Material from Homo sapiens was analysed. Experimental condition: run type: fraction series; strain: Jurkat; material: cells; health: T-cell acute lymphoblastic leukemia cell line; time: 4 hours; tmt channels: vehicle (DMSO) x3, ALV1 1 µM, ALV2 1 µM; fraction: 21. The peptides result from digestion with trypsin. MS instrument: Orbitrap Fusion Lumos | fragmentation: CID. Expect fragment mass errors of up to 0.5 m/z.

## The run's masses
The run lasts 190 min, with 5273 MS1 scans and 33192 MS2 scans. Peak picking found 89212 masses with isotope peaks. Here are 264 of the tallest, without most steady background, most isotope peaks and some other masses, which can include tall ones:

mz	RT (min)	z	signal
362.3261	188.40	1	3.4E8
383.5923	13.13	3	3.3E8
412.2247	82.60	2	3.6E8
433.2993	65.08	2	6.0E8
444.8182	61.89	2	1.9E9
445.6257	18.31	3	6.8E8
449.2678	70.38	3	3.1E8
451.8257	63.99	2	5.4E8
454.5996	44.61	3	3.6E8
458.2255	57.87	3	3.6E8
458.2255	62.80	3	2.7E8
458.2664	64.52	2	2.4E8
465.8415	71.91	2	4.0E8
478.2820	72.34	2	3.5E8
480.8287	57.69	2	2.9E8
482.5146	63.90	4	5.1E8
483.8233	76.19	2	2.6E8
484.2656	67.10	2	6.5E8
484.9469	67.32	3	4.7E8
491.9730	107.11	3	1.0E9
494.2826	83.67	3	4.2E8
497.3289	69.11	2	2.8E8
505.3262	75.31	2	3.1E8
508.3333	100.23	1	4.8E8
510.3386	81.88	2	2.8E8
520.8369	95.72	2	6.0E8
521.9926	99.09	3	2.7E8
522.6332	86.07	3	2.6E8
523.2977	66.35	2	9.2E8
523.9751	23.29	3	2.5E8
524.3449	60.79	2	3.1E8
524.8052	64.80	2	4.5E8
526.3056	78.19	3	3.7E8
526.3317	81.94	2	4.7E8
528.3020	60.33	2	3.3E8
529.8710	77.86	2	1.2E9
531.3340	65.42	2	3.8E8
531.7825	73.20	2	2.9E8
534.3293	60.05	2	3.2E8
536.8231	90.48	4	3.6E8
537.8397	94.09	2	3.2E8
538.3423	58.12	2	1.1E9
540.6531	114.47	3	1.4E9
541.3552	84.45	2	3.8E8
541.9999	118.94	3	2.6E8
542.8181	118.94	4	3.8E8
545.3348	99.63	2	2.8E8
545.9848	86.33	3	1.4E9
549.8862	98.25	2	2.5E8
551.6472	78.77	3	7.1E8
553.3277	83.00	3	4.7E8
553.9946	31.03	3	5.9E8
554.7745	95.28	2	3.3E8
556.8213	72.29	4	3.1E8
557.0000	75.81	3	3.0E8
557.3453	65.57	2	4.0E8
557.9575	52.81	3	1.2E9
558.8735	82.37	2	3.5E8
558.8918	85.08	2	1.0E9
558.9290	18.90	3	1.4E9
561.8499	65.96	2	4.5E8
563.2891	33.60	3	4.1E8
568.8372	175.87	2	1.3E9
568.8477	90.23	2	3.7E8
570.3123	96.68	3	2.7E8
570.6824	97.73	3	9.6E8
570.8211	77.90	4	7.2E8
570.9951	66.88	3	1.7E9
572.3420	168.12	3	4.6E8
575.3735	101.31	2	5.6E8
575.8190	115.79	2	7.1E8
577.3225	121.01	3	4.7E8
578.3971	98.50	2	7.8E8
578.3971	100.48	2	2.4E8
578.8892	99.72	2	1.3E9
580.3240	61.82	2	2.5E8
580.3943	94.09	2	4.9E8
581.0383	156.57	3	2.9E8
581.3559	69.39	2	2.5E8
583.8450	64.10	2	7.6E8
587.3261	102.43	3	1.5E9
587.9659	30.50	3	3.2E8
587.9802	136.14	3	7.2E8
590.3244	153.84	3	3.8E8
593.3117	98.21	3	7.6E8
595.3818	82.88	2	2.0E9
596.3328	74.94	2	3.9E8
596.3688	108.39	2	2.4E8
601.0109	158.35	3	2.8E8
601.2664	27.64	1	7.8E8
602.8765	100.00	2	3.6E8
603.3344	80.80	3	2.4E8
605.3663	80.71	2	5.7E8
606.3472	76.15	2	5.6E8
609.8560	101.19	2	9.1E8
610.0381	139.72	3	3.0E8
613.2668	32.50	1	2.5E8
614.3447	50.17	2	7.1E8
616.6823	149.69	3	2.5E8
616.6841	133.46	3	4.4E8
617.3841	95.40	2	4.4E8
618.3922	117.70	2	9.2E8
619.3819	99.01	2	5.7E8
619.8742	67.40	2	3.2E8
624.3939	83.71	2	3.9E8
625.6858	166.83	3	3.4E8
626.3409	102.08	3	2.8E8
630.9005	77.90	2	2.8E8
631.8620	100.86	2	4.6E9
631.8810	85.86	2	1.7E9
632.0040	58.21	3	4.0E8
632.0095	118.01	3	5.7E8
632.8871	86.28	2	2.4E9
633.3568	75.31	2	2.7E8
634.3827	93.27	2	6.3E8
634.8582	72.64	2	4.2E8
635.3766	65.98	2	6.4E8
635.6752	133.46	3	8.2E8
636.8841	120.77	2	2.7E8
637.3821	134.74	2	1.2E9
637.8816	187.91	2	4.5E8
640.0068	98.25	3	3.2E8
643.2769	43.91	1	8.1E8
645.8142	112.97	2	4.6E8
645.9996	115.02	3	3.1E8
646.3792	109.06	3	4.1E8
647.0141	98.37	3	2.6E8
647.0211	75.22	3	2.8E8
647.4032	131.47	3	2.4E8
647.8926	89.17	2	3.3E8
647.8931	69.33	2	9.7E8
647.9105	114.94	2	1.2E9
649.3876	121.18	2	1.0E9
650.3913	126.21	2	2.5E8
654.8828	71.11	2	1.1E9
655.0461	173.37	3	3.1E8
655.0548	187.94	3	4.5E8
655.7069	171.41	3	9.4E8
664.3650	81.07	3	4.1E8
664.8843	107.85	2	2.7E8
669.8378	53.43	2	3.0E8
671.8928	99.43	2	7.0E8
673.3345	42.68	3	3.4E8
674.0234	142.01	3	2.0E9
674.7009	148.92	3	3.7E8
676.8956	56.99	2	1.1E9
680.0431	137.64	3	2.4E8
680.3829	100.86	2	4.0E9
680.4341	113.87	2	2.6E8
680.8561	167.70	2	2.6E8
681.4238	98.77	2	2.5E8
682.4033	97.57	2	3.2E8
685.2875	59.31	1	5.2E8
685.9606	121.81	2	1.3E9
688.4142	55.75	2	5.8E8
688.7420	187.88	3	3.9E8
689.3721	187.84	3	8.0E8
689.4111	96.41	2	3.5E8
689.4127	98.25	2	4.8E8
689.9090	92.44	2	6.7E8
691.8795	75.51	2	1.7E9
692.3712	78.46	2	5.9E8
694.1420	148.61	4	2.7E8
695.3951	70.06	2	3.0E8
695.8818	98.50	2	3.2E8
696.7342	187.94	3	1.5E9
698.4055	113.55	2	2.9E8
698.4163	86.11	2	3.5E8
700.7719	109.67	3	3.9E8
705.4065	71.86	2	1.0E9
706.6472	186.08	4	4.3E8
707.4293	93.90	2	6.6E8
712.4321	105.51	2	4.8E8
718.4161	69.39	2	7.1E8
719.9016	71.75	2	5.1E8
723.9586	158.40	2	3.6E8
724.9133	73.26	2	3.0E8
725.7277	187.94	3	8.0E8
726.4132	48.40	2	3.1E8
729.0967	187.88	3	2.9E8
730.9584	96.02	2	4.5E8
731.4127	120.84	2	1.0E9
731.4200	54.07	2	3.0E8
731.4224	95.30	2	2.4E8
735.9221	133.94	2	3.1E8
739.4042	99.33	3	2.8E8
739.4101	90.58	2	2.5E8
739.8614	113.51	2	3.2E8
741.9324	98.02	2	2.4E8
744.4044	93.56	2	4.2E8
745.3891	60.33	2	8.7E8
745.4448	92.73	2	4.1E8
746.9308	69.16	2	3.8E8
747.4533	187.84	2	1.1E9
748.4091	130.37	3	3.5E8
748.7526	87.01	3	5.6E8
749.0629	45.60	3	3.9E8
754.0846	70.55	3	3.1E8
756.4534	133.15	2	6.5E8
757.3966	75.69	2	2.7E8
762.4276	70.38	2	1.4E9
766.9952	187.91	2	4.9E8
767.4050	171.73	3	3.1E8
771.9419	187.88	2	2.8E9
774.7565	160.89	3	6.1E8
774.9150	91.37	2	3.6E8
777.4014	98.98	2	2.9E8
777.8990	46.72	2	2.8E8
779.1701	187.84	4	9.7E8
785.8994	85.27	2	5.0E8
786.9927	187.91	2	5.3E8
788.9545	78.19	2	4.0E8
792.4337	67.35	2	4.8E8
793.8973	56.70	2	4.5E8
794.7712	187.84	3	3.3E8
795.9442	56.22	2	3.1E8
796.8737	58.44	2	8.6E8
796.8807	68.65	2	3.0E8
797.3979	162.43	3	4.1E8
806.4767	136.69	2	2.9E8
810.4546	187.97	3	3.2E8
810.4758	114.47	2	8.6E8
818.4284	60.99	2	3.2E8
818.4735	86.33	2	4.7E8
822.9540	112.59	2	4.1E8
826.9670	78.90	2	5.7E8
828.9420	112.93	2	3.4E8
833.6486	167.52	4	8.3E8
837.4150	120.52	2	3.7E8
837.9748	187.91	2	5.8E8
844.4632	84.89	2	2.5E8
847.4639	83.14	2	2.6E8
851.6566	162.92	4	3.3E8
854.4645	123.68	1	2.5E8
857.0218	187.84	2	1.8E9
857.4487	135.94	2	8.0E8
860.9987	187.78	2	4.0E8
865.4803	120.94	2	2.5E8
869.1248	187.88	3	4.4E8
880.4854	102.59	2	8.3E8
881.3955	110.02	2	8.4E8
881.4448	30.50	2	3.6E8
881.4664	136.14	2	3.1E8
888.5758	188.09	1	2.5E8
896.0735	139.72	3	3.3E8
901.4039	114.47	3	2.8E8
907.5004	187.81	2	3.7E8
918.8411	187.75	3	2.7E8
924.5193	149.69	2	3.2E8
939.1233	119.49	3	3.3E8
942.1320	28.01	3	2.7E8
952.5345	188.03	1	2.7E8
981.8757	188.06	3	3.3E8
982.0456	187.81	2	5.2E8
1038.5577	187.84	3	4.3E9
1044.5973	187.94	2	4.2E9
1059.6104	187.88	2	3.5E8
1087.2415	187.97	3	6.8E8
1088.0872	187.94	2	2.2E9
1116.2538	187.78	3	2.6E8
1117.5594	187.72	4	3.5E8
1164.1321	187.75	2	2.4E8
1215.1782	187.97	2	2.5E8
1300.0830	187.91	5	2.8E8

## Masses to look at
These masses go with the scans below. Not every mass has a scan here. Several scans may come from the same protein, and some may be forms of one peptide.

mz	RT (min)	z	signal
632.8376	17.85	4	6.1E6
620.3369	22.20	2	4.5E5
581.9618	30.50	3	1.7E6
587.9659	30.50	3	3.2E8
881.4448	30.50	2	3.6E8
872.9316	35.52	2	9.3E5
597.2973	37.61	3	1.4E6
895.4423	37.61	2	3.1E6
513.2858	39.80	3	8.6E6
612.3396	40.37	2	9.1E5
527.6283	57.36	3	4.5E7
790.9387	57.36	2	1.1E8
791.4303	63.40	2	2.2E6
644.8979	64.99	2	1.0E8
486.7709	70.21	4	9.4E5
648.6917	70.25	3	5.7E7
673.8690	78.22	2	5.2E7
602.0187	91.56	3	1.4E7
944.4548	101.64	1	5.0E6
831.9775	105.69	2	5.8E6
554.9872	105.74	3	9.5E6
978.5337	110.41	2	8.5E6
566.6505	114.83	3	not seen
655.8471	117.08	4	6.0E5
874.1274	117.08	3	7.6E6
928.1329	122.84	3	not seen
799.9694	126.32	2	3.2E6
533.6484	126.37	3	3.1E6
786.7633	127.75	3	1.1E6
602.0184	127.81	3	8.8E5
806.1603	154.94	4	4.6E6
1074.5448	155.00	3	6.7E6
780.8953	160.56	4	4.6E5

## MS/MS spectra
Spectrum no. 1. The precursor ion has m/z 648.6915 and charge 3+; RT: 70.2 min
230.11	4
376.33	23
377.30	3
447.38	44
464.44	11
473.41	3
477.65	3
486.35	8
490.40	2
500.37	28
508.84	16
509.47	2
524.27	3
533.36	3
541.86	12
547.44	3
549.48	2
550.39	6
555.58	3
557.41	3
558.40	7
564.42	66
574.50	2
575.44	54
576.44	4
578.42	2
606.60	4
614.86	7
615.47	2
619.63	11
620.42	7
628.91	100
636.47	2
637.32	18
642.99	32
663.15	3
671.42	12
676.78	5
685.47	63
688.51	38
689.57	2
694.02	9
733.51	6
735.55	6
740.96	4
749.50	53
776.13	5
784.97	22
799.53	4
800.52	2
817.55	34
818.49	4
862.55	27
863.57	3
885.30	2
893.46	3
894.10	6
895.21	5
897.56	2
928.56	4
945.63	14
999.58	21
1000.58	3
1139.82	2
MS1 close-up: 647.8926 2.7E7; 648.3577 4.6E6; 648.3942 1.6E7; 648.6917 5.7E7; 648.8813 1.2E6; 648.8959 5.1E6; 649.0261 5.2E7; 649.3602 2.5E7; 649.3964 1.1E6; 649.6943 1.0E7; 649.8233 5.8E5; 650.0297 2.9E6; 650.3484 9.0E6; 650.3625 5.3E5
Peptide: [+229.1629]-FLENEHQQ[+0.9840]LQAK[+229.1629]
P(correct): 98%
Source protein: TRAF3-interacting JNK-activating modulator (TRAF3IP3, Q9Y228)
Explained peaks: 376.33 y1, 447.38 y2, 575.44 y3, 688.51 y4, 817.55 y5, 945.63 y6, 541.86 y7++, 606.60 y8++, 490.40 b2, 733.51 b4, 862.55 b5, 999.58 b6, 500.37 b6++, 564.42 b7++, 628.91 b8++, 685.47 b9++, 749.50 b10++, 557.41 y3-H2O, 558.40 y3-NH3, 671.42 y4-NH3, 799.53 y5-H2O, 928.56 y6-NH3, 464.44 y6-H2O++, 619.63 b3 or b8-H2O++, 642.99 p-H2O+++, 576.44 y3 iso1, 689.57 y4 iso1, 818.49 y5 iso1, 863.57 b5 iso1, 1000.58 b6 iso1

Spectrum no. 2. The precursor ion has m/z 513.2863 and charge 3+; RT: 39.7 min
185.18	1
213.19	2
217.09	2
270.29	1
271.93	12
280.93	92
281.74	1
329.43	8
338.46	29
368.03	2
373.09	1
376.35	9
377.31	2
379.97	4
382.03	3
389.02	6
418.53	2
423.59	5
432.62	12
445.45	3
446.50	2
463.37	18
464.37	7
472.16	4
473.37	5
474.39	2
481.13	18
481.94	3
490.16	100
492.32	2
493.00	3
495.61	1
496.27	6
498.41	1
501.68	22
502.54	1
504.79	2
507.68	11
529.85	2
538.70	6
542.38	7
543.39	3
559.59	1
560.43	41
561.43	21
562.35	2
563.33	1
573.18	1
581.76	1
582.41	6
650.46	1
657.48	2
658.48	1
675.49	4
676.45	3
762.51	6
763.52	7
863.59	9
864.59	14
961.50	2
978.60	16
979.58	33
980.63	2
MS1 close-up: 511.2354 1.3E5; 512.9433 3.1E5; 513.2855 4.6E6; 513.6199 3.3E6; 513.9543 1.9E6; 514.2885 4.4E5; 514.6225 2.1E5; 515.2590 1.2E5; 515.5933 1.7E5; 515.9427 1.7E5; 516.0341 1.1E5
Peptide: [+229.1629]-QVC[+57.0215]VFDPSK[+229.1629]
P(correct): 95%
Source protein: Kelch-like protein 15 (KLHL15, Q96M94)
Explained peaks: 376.35 y1, 463.37 y2, 560.43 y3, 280.93 y3++, 675.49 y4, 338.46 y4++, 863.59 b5, 432.62 b5++, 978.60 b6, 490.16 b6++, 445.45 y2-H2O, 542.38 y3-H2O, 329.43 y4-H2O++, 961.50 b6-NH3, 507.68 p-H2O+++, 377.31 y1 iso1, 464.37 y2 iso1

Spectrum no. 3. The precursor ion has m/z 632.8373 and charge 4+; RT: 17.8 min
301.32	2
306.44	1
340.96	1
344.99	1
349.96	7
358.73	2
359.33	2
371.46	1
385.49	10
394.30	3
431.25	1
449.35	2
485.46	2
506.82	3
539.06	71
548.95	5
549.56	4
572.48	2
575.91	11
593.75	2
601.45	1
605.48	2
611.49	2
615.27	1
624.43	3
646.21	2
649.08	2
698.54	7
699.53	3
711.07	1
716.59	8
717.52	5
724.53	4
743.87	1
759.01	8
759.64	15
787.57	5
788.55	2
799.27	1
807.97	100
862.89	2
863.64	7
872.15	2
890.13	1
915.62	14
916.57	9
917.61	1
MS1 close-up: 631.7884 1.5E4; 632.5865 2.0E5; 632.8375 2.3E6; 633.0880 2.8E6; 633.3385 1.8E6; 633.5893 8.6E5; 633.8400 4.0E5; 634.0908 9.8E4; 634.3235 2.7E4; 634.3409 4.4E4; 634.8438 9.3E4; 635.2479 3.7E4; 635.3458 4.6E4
Peptide: [+229.1629]-APSSGSAQPPEGHPGK[+229.1629]PEPSR
P(correct): 99%
Source protein: Calcineurin-binding protein cabin-1 (CABIN1, Q9Y6J0)
Explained peaks: 359.33 y3, 548.95 y8++, 759.01 y12++, 539.06 y13+++, 485.46 b3, 572.48 b4, 716.59 b6, 787.57 b7, 915.62 b8, 698.54 b6-H2O, 385.49 b7-H2O++, 699.53 b6-H2O iso1, 788.55 b7 iso1, 916.57 b8 iso1

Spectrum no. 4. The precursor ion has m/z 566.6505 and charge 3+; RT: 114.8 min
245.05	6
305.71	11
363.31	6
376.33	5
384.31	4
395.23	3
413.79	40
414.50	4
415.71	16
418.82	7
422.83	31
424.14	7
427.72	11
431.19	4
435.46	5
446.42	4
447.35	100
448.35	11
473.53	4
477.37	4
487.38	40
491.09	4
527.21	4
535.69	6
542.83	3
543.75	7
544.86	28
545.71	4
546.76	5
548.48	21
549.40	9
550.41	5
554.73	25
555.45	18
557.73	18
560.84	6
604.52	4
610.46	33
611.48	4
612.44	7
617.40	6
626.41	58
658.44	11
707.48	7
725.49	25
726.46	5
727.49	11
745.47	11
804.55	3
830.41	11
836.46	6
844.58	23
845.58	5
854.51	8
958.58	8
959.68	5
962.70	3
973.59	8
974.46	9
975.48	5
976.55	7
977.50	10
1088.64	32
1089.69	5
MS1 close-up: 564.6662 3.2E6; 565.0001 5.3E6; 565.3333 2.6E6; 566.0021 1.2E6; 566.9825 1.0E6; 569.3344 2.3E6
Peptide: [+229.1629]-LDVTSVEDYK[+229.1629]A
P(correct): 99%
Source protein: T-complex protein 1 subunit epsilon (CCT5, P48643)
Explained peaks: 447.35 y2, 610.46 y3, 305.71 y3++, 725.49 y4, 363.31 y4++, 854.51 y5, 427.72 y5++, 477.37 y6++, 658.44 b4, 745.47 b5, 844.58 b6, 422.83 b6++, 973.59 b7, 487.38 b7++, 1088.64 b8, 544.86 b8++, 626.41 b9++, 707.48 y4-H2O, 836.46 y5-H2O, 727.49 b5-H2O, 413.79 b6-H2O++, 617.40 b9-H2O++, 448.35 y2 iso1, 611.48 y3 iso1, 726.46 y4 iso1, 845.58 b6 iso1, 1089.69 b8 iso1

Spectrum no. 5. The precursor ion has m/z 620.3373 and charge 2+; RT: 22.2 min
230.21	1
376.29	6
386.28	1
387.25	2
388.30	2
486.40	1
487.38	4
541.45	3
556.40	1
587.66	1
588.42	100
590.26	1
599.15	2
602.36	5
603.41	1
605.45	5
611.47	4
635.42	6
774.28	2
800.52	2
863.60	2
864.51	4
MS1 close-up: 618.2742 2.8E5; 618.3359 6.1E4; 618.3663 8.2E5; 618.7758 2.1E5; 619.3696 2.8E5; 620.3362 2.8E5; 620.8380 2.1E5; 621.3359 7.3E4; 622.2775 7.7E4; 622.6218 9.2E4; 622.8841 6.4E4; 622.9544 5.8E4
Peptide: [+229.1629]-M[+15.9949]IDSGDK[+229.1629]
P(correct): 90%
Source protein: DNA/RNA-binding protein KIN17 (KIN, O60870)
Explained peaks: 376.29 y1, 635.42 y4, 605.45 b3, 864.51 b6, 588.42 b3-NH3, 611.47 p-H2O++

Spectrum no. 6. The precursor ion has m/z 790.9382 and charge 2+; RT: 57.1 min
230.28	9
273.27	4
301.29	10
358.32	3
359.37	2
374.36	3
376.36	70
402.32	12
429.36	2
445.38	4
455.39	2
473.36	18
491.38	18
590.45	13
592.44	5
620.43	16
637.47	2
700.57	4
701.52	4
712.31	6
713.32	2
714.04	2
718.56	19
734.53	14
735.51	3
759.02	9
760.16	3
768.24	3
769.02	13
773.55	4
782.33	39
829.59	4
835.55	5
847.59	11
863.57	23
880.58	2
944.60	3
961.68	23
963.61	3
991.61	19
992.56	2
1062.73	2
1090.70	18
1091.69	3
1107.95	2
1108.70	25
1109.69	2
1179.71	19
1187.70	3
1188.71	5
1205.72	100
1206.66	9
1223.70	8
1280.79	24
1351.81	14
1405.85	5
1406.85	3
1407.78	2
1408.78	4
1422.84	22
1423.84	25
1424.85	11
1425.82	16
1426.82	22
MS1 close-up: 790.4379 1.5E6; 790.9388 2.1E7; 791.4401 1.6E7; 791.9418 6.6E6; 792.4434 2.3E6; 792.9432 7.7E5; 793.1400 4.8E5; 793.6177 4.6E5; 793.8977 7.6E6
Peptide: [+229.1629]-ATAFNEQVDK[+229.1629]
P(correct): 99%
Source protein: Replication protein A 70 kDa DNA-binding subunit (RPA1, P27694)
Explained peaks: 376.36 y1, 491.38 y2, 590.45 y3, 718.56 y4, 847.59 y5, 961.68 y6, 1108.70 y7, 1179.71 y8, 1280.79 y9, 301.29 b1, 402.32 b2, 473.36 b3, 620.43 b4, 734.53 b5, 863.57 b6, 991.61 b7, 1090.70 b8, 1205.72 b9, 358.32 y1-H2O, 700.57 y4-H2O, 701.52 y4-NH3, 829.59 y5-H2O, 944.60 y6-NH3, 455.39 b3-H2O, 1187.70 b9-H2O, 1188.71 b9-NH3, 273.27 a1, 374.36 a2, 445.38 a3, 592.44 a4, 835.55 a6, 963.61 a7, 782.33 p-H2O++, 735.51 b5 iso1, 992.56 b7 iso1, 1109.69 y7 iso1, 1206.66 b9 iso1

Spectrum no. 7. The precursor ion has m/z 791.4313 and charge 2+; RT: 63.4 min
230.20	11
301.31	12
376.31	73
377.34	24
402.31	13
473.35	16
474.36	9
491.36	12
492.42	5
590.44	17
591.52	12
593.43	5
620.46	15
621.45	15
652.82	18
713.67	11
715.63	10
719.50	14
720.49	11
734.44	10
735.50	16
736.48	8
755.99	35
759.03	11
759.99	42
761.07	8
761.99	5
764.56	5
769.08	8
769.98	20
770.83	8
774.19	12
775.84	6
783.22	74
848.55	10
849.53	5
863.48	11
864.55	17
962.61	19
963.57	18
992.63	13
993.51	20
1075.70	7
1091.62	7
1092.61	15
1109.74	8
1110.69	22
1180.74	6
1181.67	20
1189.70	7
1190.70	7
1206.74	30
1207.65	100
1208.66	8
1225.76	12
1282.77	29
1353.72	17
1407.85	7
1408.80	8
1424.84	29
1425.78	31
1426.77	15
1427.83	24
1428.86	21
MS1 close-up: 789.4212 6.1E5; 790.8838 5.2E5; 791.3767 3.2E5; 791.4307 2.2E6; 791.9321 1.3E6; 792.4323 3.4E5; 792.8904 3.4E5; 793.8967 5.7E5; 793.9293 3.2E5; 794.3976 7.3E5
Against scan 6, the neutral mass is about 0.99 Da heavier. Recurring here: that scan's b2, b3, b4, b5, b6, y1, y2 and y3.
Peptide: [+229.1629]-ATAFNEQ[+0.9840]VDK[+229.1629]
P(correct): 98%
Source protein: Replication protein A 70 kDa DNA-binding subunit (RPA1, P27694)
Explained peaks: 376.31 y1, 491.36 y2, 590.44 y3, 719.50 y4, 848.55 y5, 962.61 y6, 1109.74 y7, 1180.74 y8, 301.31 b1, 402.31 b2, 473.35 b3, 620.46 b4, 734.44 b5, 863.48 b6, 992.63 b7, 1206.74 b9, 1092.61 y7-NH3, 1189.70 b9-NH3, 377.34 y1 iso1, 492.42 y2 iso1, 849.53 y5 iso1

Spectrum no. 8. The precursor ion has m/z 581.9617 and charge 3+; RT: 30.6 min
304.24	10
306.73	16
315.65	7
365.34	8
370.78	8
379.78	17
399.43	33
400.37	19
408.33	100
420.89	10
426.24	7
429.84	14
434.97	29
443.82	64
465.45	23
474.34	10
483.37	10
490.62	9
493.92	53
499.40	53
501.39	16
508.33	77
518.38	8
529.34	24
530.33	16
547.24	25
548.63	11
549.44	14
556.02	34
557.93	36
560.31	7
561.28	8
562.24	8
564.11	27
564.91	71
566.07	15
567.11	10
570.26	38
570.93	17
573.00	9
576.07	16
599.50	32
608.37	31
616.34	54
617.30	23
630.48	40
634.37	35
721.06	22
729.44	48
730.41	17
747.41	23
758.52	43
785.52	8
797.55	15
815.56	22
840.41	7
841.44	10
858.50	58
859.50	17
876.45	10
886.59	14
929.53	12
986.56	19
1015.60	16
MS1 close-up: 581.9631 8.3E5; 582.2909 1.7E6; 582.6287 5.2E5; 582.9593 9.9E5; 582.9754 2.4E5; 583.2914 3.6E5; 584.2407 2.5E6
Peptide: [+229.1629]-AVTEQGAELS[-18.0106]NEER
P(correct): 60%
Close rivals: [+229.1629]-AVTEQGAELSNE[-18.0106]ER - 20%; [+229.1629]-AVTEQGAE[-18.0106]LSNEER - 5%
Positional isomers that this scan does not fully resolve.
Source protein: 14-3-3 protein theta (YWHAQ, P27348)
Explained peaks, taking the likeliest candidate: 304.24 y2, 547.24 y4, 616.34 y5, 729.44 y6, 365.34 y6++, 858.50 y7, 429.84 y7++, 929.53 y8, 465.45 y8++, 986.56 y9, 493.92 y9++, 557.93 y10++, 501.39 b3, 630.48 b4, 758.52 b5, 815.56 b6, 886.59 b7, 443.82 b7++, 1015.60 b8, 508.33 b8++, 564.91 b9++, 599.50 b10++, 721.06 b12++, 785.52 b13++, 529.34 y4-H2O, 840.41 y7-H2O, 841.44 y7-NH3, 420.89 y7-H2O++, 483.37 b3-H2O, 797.55 b6-H2O, 434.97 b7-H2O++, 499.40 b8-H2O++, 556.02 b9-H2O++, 576.07 p-H2O+++, 617.30 y5 iso1, 730.41 y6 iso1, 859.50 y7 iso1

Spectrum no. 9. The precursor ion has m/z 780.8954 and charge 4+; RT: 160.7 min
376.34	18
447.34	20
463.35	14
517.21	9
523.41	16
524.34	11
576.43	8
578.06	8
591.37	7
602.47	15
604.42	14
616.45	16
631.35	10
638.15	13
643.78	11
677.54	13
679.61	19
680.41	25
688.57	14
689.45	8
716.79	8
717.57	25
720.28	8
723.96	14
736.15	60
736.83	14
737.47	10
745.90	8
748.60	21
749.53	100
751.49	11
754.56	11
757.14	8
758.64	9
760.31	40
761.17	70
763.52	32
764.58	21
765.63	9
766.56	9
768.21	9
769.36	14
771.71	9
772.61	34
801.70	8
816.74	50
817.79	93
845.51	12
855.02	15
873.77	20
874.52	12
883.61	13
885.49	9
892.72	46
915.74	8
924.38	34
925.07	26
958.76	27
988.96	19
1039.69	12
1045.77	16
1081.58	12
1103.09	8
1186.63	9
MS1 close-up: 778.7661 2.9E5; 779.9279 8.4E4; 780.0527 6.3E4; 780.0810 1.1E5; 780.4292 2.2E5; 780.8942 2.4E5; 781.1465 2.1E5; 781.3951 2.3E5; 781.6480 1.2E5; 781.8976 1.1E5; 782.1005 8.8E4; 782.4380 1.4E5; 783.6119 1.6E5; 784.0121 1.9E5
Peptide: [+229.1629]-DGDVTVTNDGATILSM[+15.9949]MDVDHQIAK[+229.1629]
P(correct): 55%
Close rivals: [+229.1629]-DGDVTVTNDGATILSMM[+15.9949]DVDHQIAK[+229.1629] - 45%
Positional isomers that this scan does not fully resolve.
Source protein: T-complex protein 1 subunit epsilon (CCT5, P48643)
Explained peaks, taking the likeliest candidate: 376.34 y1, 447.34 y2, 688.57 y4, 1039.69 y7, 578.06 y8++, 873.77 y13++, 924.38 y14++, 1045.77 y17++, 769.36 y19+++, 517.21 b3, 616.45 b4, 717.57 b5, 801.70 b14++, 1186.63 b10-NH3, 679.61 b12-H2O++, 736.15 b13-H2O++, 816.74 b6 or y12++, 689.45 y4 iso1

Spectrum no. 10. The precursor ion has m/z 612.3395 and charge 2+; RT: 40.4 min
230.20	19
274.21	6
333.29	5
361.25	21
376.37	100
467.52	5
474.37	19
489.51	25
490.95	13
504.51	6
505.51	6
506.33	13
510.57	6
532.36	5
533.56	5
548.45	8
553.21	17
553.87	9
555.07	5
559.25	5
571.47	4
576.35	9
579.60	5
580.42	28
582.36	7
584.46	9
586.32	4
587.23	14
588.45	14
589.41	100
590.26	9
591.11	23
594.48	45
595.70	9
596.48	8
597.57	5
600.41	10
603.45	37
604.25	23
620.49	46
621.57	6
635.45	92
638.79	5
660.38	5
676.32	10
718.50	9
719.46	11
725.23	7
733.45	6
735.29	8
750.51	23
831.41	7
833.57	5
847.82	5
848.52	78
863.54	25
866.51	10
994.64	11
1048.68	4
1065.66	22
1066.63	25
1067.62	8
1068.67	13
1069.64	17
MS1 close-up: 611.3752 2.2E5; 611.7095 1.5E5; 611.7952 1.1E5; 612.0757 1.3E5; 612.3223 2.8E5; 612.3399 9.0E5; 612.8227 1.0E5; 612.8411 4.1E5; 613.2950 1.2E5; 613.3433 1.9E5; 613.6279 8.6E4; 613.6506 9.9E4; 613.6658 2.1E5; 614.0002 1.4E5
Relative to scan 5, this peptide measures about 16.00 Da lighter. Shared peaks include scan 5's y1 and y4. Moved by the same mass: scan 5's b3 to 589.41, b6 to 848.52.
Peptide: [+229.1629]-MIDSGDK[+229.1629]
P(correct): 99%
Source protein: DNA/RNA-binding protein KIN17 (KIN, O60870)
Explained peaks: 376.37 y1, 548.45 y3, 635.45 y4, 750.51 y5, 863.54 y6, 361.25 b1, 474.37 b2, 589.41 b3, 676.32 b4, 848.52 b6, 571.47 b3-H2O, 831.41 b6-NH3, 333.29 a1, 603.45 p-H2O++, 590.26 b3 iso1

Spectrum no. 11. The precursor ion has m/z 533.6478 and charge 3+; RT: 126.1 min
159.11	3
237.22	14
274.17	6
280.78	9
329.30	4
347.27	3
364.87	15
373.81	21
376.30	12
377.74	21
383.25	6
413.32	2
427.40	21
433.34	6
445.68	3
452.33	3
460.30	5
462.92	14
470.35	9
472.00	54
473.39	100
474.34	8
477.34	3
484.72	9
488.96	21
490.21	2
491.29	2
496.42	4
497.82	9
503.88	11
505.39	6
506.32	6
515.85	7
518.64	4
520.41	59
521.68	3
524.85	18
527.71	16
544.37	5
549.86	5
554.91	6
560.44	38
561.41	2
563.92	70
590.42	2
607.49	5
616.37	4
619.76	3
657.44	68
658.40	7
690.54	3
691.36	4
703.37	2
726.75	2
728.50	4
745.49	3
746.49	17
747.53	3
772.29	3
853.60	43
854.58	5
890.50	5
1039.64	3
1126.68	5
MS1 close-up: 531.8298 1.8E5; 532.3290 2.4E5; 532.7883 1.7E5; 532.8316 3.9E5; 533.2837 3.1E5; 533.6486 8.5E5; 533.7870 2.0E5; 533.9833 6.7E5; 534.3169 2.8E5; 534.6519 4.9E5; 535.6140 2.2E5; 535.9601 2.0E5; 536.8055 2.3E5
Peptide: [+229.1629]-DQALPVWSPK[+229.1629]
P(correct): 99%
Source protein: TRAF3-interacting JNK-activating modulator (TRAF3IP3, Q9Y228)
Explained peaks: 376.30 y1, 473.39 y2, 560.44 y3, 280.78 y3++, 746.49 y4, 373.81 y4++, 472.00 y6++, 544.37 b3, 657.44 b4, 377.74 b5++, 853.60 b6, 427.40 b6++, 1039.64 b7, 520.41 b7++, 728.50 y4-H2O, 462.92 y6-H2O++, 237.22 y2++ or b2++, 563.92 y8++ or b8++, 527.71 p-H2O+++, 159.11 immonium W, 474.34 y2 iso1, 561.41 y3 iso1, 658.40 b4 iso1, 747.53 y4 iso1, 854.58 b6 iso1

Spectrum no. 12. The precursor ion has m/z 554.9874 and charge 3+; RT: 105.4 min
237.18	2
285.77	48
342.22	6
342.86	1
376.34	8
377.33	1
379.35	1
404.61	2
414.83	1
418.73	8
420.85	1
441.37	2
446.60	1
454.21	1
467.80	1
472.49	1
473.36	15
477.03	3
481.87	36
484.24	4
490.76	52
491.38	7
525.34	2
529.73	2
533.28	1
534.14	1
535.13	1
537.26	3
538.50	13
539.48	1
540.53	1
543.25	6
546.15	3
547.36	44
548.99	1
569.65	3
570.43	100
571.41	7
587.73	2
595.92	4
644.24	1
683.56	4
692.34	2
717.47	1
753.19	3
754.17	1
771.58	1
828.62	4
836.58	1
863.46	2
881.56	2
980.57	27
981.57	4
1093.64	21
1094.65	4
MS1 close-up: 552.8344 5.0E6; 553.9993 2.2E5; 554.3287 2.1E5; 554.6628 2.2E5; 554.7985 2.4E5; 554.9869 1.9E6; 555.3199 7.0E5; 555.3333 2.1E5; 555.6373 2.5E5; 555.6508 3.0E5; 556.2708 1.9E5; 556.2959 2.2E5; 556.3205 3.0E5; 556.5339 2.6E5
Peptide: [+229.1629]-FSNTDSVLPPK[+229.1629]
P(correct): 99%
Source protein: Tyrosyl-DNA phosphodiesterase 1 (TDP1, Q9NUW8)
Explained peaks: 376.34 y1, 473.36 y2, 570.43 y3, 285.77 y3++, 683.56 y4, 342.22 y4++, 543.25 y8++, 881.56 b6, 980.57 b7, 490.76 b7++, 1093.64 b8, 547.36 b8++, 595.92 b9++, 481.87 b7-H2O++, 538.50 b8-H2O++, 571.41 y3 iso1, 981.57 b7 iso1, 1094.65 b8 iso1

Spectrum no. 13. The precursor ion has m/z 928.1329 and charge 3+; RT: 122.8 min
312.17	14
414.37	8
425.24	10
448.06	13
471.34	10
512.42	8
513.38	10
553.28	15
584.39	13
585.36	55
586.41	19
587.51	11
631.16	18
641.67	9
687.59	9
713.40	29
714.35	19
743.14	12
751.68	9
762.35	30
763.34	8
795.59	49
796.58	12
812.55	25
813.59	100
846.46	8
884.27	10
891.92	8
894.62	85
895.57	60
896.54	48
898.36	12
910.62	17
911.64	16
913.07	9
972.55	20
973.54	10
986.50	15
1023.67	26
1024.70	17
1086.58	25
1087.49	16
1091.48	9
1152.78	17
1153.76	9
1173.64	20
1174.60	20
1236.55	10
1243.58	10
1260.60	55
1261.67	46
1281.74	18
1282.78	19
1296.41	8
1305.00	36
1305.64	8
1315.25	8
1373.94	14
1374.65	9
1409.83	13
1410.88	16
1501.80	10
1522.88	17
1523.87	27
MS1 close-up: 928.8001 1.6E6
Peptide: [+229.1629]-QLNPLVEEEQLSSNC[+57.0215]VC[+57.0215]QIHR
P(correct): 99%
Source protein: Replication protein A 70 kDa DNA-binding subunit (RPA1, P27694)
Explained peaks: 312.17 y2, 425.24 y3, 553.28 y4, 713.40 y5, 812.55 y6, 972.55 y7, 1086.58 y8, 1173.64 y9, 1260.60 y10, 631.16 y10++, 687.59 y11++, 1501.80 y12, 751.68 y12++, 471.34 b2, 585.36 b3, 795.59 b5, 894.62 b6, 1023.67 b7, 1152.78 b8, 1281.74 b9, 1409.83 b10, 1522.88 b11, 762.35 b11++, 1305.00 b20++, 1243.58 y10-NH3, 586.41 b3 iso1, 796.58 b5 iso1, 895.57 b6 iso1, 973.54 y7 iso1, 1024.70 b7 iso1, 1087.49 y8 iso1, 1153.76 b8 iso1, 1261.67 y10 iso1

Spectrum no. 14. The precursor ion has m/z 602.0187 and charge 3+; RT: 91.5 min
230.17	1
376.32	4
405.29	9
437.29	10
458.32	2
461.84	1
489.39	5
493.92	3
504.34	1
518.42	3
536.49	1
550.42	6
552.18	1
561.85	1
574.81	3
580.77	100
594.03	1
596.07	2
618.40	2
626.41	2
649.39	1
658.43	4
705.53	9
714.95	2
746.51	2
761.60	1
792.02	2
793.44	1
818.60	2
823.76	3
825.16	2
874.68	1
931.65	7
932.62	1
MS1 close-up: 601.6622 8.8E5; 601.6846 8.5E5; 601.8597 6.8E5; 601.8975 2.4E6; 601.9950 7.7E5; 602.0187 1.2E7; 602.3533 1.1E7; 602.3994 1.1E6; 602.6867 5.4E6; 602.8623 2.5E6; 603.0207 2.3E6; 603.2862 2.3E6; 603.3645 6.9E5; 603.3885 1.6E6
Peptide: [+229.1629]-RPQM[+15.9949]DLISELK[+229.1629]
P(correct): 99%
Source protein: Formin-like protein 1 (FMNL1, O95466)
Explained peaks: 376.32 y1, 489.39 y2, 618.40 y3, 705.53 y4, 818.60 y5, 931.65 y6, 437.29 b5++, 493.92 b6++, 550.42 b7++, 658.43 b9++, 714.95 b10++, 596.07 p-H2O+++, 932.62 y6 iso1

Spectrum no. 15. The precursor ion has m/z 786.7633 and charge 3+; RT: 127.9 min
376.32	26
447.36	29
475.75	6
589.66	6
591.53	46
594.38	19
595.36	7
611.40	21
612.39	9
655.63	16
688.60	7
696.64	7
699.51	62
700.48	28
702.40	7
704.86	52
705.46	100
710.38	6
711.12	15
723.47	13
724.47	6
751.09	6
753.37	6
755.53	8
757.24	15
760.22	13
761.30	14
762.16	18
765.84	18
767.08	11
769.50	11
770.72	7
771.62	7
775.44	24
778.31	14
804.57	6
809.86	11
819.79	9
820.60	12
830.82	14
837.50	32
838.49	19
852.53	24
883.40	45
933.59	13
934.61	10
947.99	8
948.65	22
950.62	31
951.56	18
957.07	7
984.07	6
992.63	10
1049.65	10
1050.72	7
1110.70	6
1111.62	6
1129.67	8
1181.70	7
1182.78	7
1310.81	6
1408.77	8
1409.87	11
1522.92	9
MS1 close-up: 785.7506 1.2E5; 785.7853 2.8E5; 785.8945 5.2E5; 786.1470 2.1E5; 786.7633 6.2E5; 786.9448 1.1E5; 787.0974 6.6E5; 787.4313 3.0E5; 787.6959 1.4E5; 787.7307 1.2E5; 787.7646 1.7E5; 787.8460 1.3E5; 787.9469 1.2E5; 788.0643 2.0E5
Peptide: [+229.1629]-QDLLPADQAQVLNEM[+15.9949]AK[+229.1629]
P(correct): 99%
Source protein: Protein TMED8 (TMED8, Q6PL24)
Explained peaks: 376.32 y1, 447.36 y2, 594.38 y3, 723.47 y4, 837.50 y5, 950.62 y6, 475.75 y6++, 1049.65 y7, 589.66 y8++, 830.82 y13++, 699.51 b4, 1110.70 b8, 1181.70 b9, 591.53 b9++, 655.63 b10++, 1408.77 b11, 704.86 b11++, 761.30 b12++, 883.40 b14++, 933.59 y6-NH3, 595.36 y3 iso1, 700.48 b4 iso1, 724.47 y4 iso1, 838.49 y5 iso1, 951.56 y6 iso1, 1050.72 y7 iso1

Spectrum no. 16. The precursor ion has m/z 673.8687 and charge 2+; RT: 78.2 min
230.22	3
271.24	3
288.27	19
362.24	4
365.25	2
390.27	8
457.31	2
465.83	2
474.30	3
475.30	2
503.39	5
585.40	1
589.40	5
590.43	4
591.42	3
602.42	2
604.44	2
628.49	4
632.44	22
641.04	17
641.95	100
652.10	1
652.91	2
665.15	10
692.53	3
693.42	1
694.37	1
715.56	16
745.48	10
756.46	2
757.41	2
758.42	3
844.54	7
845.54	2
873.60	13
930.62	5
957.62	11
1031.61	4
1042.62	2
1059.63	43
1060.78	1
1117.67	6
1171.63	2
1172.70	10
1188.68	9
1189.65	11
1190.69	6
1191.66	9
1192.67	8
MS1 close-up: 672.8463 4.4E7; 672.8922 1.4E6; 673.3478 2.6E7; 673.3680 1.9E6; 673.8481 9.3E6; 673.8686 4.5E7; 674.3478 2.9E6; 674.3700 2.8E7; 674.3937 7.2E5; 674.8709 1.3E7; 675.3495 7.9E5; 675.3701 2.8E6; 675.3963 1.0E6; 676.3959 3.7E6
Peptide: [+229.1629]-C[+57.0215]LELQGELR
P(correct): 99%
Source protein: Rho GTPase-activating protein 4 (ARHGAP4, P98171)
Explained peaks: 288.27 y2, 474.30 y4, 602.42 y5, 715.56 y6, 844.54 y7, 957.62 y8, 390.27 b1, 503.39 b2, 632.44 b3, 745.48 b4, 873.60 b5, 930.62 b6, 1059.63 b7, 1172.70 b8, 271.24 y2-NH3, 585.40 y5-NH3, 1042.62 b7-NH3, 362.24 a1, 604.44 a3, 1031.61 a7, 665.15 p-H2O++, 1060.78 b7 iso1

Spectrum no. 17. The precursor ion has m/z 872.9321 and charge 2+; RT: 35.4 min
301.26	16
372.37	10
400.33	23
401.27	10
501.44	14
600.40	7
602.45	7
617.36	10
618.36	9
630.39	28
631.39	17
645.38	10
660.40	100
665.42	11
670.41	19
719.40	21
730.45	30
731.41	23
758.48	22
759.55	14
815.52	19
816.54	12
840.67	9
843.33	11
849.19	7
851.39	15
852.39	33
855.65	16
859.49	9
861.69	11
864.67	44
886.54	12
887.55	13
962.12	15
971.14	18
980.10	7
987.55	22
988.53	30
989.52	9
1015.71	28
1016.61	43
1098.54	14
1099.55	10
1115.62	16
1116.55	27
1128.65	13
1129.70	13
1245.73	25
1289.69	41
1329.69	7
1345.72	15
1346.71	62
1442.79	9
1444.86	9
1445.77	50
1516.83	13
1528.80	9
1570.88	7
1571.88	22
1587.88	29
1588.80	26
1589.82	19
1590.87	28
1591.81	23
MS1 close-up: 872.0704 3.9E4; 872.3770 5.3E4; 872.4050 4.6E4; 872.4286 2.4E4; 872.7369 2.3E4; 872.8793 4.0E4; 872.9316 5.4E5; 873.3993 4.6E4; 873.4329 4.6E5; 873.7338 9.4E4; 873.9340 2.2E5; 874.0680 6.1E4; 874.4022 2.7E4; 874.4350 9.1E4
Peptide: none found

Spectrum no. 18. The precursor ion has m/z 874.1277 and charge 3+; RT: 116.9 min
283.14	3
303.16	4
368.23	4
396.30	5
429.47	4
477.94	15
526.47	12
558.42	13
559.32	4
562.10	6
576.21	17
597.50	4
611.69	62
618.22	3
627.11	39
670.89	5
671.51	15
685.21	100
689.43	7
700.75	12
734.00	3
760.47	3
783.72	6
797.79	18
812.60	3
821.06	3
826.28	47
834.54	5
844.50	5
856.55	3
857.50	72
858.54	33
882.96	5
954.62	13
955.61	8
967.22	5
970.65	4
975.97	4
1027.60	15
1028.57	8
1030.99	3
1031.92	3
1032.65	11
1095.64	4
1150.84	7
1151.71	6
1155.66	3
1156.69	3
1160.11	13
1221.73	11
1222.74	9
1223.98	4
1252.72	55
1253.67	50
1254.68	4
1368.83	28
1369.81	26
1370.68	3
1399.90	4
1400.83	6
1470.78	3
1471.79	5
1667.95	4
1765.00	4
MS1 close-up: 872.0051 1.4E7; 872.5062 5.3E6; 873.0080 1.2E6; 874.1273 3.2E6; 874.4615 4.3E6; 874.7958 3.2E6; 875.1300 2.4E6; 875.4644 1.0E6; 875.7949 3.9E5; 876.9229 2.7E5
Peptide: [+229.1629]-RGDLPGEPVAFPQGLPAGAEEQR
P(correct): 99%
Source protein: Calcineurin-binding protein cabin-1 (CABIN1, Q9Y6J0)
Explained peaks: 303.16 y2, 689.43 y6, 760.47 y7, 857.50 y8, 429.47 y8++, 970.65 y9, 1027.60 y10, 1155.66 y11, 1252.72 y12, 627.11 y12++, 1399.90 y13, 700.75 y13++, 1470.78 y14, 558.42 b3, 671.51 b4, 954.62 b7, 477.94 b7++, 526.47 b8++, 576.21 b9++, 1221.73 b10, 611.69 b10++, 1368.83 b11, 685.21 b11++, 797.79 b13++, 826.28 b14++, 559.32 b3 iso1, 858.54 y8 iso1, 955.61 b7 iso1, 1028.57 y10 iso1, 1156.69 y11 iso1, 1222.74 b10 iso1, 1253.67 y12 iso1, 1369.81 b11 iso1

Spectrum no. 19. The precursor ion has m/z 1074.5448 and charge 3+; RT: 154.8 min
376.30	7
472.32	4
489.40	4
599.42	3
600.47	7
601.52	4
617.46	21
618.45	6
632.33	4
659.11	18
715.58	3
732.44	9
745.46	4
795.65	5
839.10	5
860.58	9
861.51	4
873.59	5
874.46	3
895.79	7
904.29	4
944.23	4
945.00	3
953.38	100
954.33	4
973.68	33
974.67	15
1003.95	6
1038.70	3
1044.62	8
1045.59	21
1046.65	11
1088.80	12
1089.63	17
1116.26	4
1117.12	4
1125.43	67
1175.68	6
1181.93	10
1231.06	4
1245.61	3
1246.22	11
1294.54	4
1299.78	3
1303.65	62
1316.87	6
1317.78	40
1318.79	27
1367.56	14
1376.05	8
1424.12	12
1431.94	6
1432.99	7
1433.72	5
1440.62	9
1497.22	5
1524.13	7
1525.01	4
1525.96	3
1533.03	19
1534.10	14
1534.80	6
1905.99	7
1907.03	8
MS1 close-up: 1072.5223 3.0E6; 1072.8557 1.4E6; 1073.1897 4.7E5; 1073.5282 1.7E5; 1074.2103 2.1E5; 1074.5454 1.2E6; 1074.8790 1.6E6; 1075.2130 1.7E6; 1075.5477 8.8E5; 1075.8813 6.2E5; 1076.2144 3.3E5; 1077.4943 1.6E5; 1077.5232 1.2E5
Peptide: [+229.1629]-IEC[+57.0215]LQGDRDLC[+57.0215]SLDTQDLQDQLK[+229.1629]
P(correct): 99%
Source protein: TRAF3-interacting JNK-activating modulator (TRAF3IP3, Q9Y228)
Explained peaks: 376.30 y1, 489.40 y2, 617.46 y3, 732.44 y4, 860.58 y5, 973.68 y6, 1088.80 y7, 1317.78 y9, 1905.99 y14, 1376.05 y21++, 1440.62 y22++, 472.32 b2, 632.33 b3, 745.46 b4, 873.59 b5, 1045.59 b7, 659.11 b9++, 795.65 b11++, 839.10 b12++, 895.79 b13++, 1125.43 b17++, 1181.93 b18++, 1245.61 b19++, 1424.12 b22++, 599.42 y3-H2O, 600.47 y3-NH3, 1116.26 b17-H2O++, 953.38 b14++ or y14++, 1367.56 b21++ or y21-NH3++, 618.45 y3 iso1, 861.51 y5 iso1, 874.46 b5 iso1, 974.67 y6 iso1, 1046.65 b7 iso1, 1318.79 y9 iso1, 1907.03 y14 iso1

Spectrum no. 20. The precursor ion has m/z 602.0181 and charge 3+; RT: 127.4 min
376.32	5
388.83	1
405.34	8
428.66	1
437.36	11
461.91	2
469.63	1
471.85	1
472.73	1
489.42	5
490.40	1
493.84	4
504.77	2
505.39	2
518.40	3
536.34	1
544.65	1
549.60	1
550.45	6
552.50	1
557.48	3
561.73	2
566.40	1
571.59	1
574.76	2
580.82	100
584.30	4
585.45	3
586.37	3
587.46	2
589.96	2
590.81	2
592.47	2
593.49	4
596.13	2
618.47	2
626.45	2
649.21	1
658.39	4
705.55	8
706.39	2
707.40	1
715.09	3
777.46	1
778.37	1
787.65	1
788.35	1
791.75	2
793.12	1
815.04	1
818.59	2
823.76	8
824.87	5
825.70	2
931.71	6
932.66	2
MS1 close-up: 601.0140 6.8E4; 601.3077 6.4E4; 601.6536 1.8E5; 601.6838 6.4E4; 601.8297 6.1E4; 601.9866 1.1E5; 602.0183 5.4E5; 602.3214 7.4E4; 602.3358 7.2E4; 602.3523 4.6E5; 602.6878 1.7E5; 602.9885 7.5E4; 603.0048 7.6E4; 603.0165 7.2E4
The same precursor as scan 14, but 36 min later. The peaks in common include that scan's b7++, b9++, b10++, y1, y2, y4, y5 and y6.
Peptide: [+229.1629]-RPQM[+15.9949]DLISELK[+229.1629]
P(correct): 99%
Source protein: Formin-like protein 1 (FMNL1, O95466)
Explained peaks: 376.32 y1, 489.42 y2, 705.55 y4, 818.59 y5, 931.71 y6, 437.36 b5++, 493.84 b6++, 550.45 b7++, 658.39 b9++, 715.09 b10++, 593.49 b3-H2O, 490.40 y2 iso1, 706.39 y4 iso1, 932.66 y6 iso1

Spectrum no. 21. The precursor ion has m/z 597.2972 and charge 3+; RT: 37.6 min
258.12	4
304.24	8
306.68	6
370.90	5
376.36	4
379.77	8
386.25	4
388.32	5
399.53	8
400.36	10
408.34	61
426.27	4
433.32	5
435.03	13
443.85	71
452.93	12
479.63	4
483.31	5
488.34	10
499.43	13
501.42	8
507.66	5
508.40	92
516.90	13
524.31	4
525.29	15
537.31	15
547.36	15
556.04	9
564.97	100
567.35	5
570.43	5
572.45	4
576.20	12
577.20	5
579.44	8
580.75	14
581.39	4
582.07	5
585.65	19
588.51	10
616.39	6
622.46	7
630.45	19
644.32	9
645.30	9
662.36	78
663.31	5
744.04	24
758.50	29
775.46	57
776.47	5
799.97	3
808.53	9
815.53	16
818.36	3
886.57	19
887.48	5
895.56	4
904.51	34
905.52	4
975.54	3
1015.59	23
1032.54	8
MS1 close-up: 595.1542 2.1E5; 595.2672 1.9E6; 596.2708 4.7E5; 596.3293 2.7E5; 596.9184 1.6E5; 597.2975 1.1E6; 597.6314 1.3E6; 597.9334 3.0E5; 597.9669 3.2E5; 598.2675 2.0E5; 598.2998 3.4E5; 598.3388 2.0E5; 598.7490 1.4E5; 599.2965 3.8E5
Peptide: [+229.1629]-AVTEQGAELS[+27.9949]NEER
P(correct): 90%
Source protein: 14-3-3 protein theta (YWHAQ, P27348)
Explained peaks: 304.24 y2, 433.32 y3, 547.36 y4, 662.36 y5, 775.46 y6, 388.32 y6++, 904.51 y7, 452.93 y7++, 975.54 y8, 488.34 y8++, 1032.54 y9, 516.90 y9++, 580.75 y10++, 400.36 b2, 501.42 b3, 630.45 b4, 758.50 b5, 815.53 b6, 408.34 b6++, 886.57 b7, 443.85 b7++, 1015.59 b8, 508.40 b8++, 564.97 b9++, 622.46 b10++, 744.04 b12++, 808.53 b13++, 644.32 y5-H2O, 483.31 b3-H2O, 435.03 b7-H2O++, 499.43 b8-H2O++, 556.04 b9-H2O++, 663.31 y5 iso1, 776.47 y6 iso1, 905.52 y7 iso1

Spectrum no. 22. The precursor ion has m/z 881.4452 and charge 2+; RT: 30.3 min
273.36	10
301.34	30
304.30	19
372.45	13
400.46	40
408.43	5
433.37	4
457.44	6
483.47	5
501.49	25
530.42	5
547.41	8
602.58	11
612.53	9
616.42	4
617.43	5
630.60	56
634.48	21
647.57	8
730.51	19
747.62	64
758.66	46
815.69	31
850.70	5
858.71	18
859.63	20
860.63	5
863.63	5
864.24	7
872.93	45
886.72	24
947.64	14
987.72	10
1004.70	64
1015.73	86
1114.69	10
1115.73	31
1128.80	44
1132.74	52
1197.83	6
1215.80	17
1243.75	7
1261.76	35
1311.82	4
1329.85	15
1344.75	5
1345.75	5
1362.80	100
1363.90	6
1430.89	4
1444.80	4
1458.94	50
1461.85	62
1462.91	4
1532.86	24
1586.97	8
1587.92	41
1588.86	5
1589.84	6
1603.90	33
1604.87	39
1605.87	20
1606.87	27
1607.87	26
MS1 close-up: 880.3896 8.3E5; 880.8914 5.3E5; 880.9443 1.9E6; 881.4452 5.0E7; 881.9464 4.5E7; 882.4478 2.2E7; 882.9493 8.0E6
Compared with scan 21, the neutral mass is about 27.99 Da lighter. The peaks in common include that scan's b4, b5, b6, b7, b8, y2, y3 and y4. Moved by the same mass: scan 21's y5 to 634.48, y6 to 747.62, y8 to 947.64, y9 to 1004.70.
Peptide: [+229.1629]-AVTEQGAELSNEER
P(correct): 99%
Source protein: 14-3-3 protein theta (YWHAQ, P27348)
Explained peaks: 304.30 y2, 433.37 y3, 547.41 y4, 634.48 y5, 747.62 y6, 947.64 y8, 1004.70 y9, 1132.74 y10, 1261.76 y11, 1362.80 y12, 1461.85 y13, 301.34 b1, 400.46 b2, 501.49 b3, 630.60 b4, 758.66 b5, 815.69 b6, 886.72 b7, 1015.73 b8, 1128.80 b9, 1215.80 b10, 1329.85 b11, 1458.94 b12, 1587.92 b13, 530.42 y4-NH3, 616.42 y5-H2O, 617.43 y5-NH3, 730.51 y6-NH3, 859.63 y7-NH3, 1114.69 y10-H2O, 1115.73 y10-NH3, 1243.75 y11-H2O, 1344.75 y12-H2O, 1444.80 y13-NH3, 483.47 b3-H2O, 612.53 b4-H2O, 1197.83 b10-H2O, 1311.82 b11-H2O, 273.36 a1, 372.45 a2, 602.58 a4, 858.71 a7, 1430.89 a12, 987.72 a8 or y9-NH3, 872.93 p-H2O++, 860.63 y7-NH3 iso1, 1363.90 y12 iso1, 1462.91 y13 iso1, 1588.86 b13 iso1

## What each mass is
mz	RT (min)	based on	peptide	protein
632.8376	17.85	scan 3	[+229.1629]-APSSGSAQPPEGHPGK[+229.1629]PEPSR	CABIN1
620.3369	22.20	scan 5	[+229.1629]-M[+15.9949]IDSGDK[+229.1629]	KIN
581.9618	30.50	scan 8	[+229.1629]-AVTEQGAELS[-18.0106]NEER (site uncertain)	YWHAQ
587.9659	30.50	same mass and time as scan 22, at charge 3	[+229.1629]-AVTEQGAELSNEER	YWHAQ
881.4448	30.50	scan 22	[+229.1629]-AVTEQGAELSNEER	YWHAQ
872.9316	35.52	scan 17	unknown	-
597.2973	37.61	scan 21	[+229.1629]-AVTEQGAELS[+27.9949]NEER	YWHAQ
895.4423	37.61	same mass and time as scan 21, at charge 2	[+229.1629]-AVTEQGAELS[+27.9949]NEER	YWHAQ
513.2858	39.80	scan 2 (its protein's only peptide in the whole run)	[+229.1629]-QVC[+57.0215]VFDPSK[+229.1629]	KLHL15 (rests on one peptide)
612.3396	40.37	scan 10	[+229.1629]-MIDSGDK[+229.1629]	KIN
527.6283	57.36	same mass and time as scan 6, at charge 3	[+229.1629]-ATAFNEQVDK[+229.1629]	RPA1
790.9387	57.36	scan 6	[+229.1629]-ATAFNEQVDK[+229.1629]	RPA1
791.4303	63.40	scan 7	[+229.1629]-ATAFNEQ[+0.9840]VDK[+229.1629]	RPA1
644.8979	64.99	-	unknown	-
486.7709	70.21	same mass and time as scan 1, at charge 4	[+229.1629]-FLENEHQQ[+0.9840]LQAK[+229.1629]	TRAF3IP3
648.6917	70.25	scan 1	[+229.1629]-FLENEHQQ[+0.9840]LQAK[+229.1629]	TRAF3IP3
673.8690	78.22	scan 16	[+229.1629]-C[+57.0215]LELQGELR	ARHGAP4
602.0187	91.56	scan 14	[+229.1629]-RPQM[+15.9949]DLISELK[+229.1629]	FMNL1
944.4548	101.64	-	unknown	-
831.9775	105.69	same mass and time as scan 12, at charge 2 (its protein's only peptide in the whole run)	[+229.1629]-FSNTDSVLPPK[+229.1629]	TDP1 (rests on one peptide)
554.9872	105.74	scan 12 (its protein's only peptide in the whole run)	[+229.1629]-FSNTDSVLPPK[+229.1629]	TDP1 (rests on one peptide)
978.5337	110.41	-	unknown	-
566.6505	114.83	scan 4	[+229.1629]-LDVTSVEDYK[+229.1629]A	CCT5
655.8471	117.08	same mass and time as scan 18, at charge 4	[+229.1629]-RGDLPGEPVAFPQGLPAGAEEQR	CABIN1
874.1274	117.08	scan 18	[+229.1629]-RGDLPGEPVAFPQGLPAGAEEQR	CABIN1
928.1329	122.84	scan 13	[+229.1629]-QLNPLVEEEQLSSNC[+57.0215]VC[+57.0215]QIHR	RPA1
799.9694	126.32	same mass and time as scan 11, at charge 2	[+229.1629]-DQALPVWSPK[+229.1629]	TRAF3IP3
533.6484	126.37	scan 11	[+229.1629]-DQALPVWSPK[+229.1629]	TRAF3IP3
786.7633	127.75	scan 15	[+229.1629]-QDLLPADQAQVLNEM[+15.9949]AK[+229.1629]	TMED8
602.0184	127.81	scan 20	[+229.1629]-RPQM[+15.9949]DLISELK[+229.1629]	FMNL1
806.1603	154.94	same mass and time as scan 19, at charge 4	[+229.1629]-IEC[+57.0215]LQGDRDLC[+57.0215]SLDTQDLQDQLK[+229.1629]	TRAF3IP3
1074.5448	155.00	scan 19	[+229.1629]-IEC[+57.0215]LQGDRDLC[+57.0215]SLDTQDLQDQLK[+229.1629]	TRAF3IP3
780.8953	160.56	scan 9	[+229.1629]-DGDVTVTNDGATILSM[+15.9949]MDVDHQIAK[+229.1629] (site uncertain)	CCT5

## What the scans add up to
- Scans 1, 11 and 19: 3 peptides of TRAF3-interacting JNK-activating modulator (TRAF3IP3, Q9Y228). These scans cover residues 366-400 and 438-447 of its 551 residues.
- Scans 3 and 18: 2 peptides of Calcineurin-binding protein cabin-1 (CABIN1, Q9Y6J0). These scans cover residues 1483-1505 and 2103-2123 of its 2220 residues.
- Scans 4 and 9: 2 peptides of T-complex protein 1 subunit epsilon (CCT5, P48643). These scans cover residues 65-89 and 266-276 of its 541 residues.
- Scans 6, 7 and 13: 2 peptides of Replication protein A 70 kDa DNA-binding subunit (RPA1, P27694). These scans cover residues 61-81 and 235-244 of its 616 residues.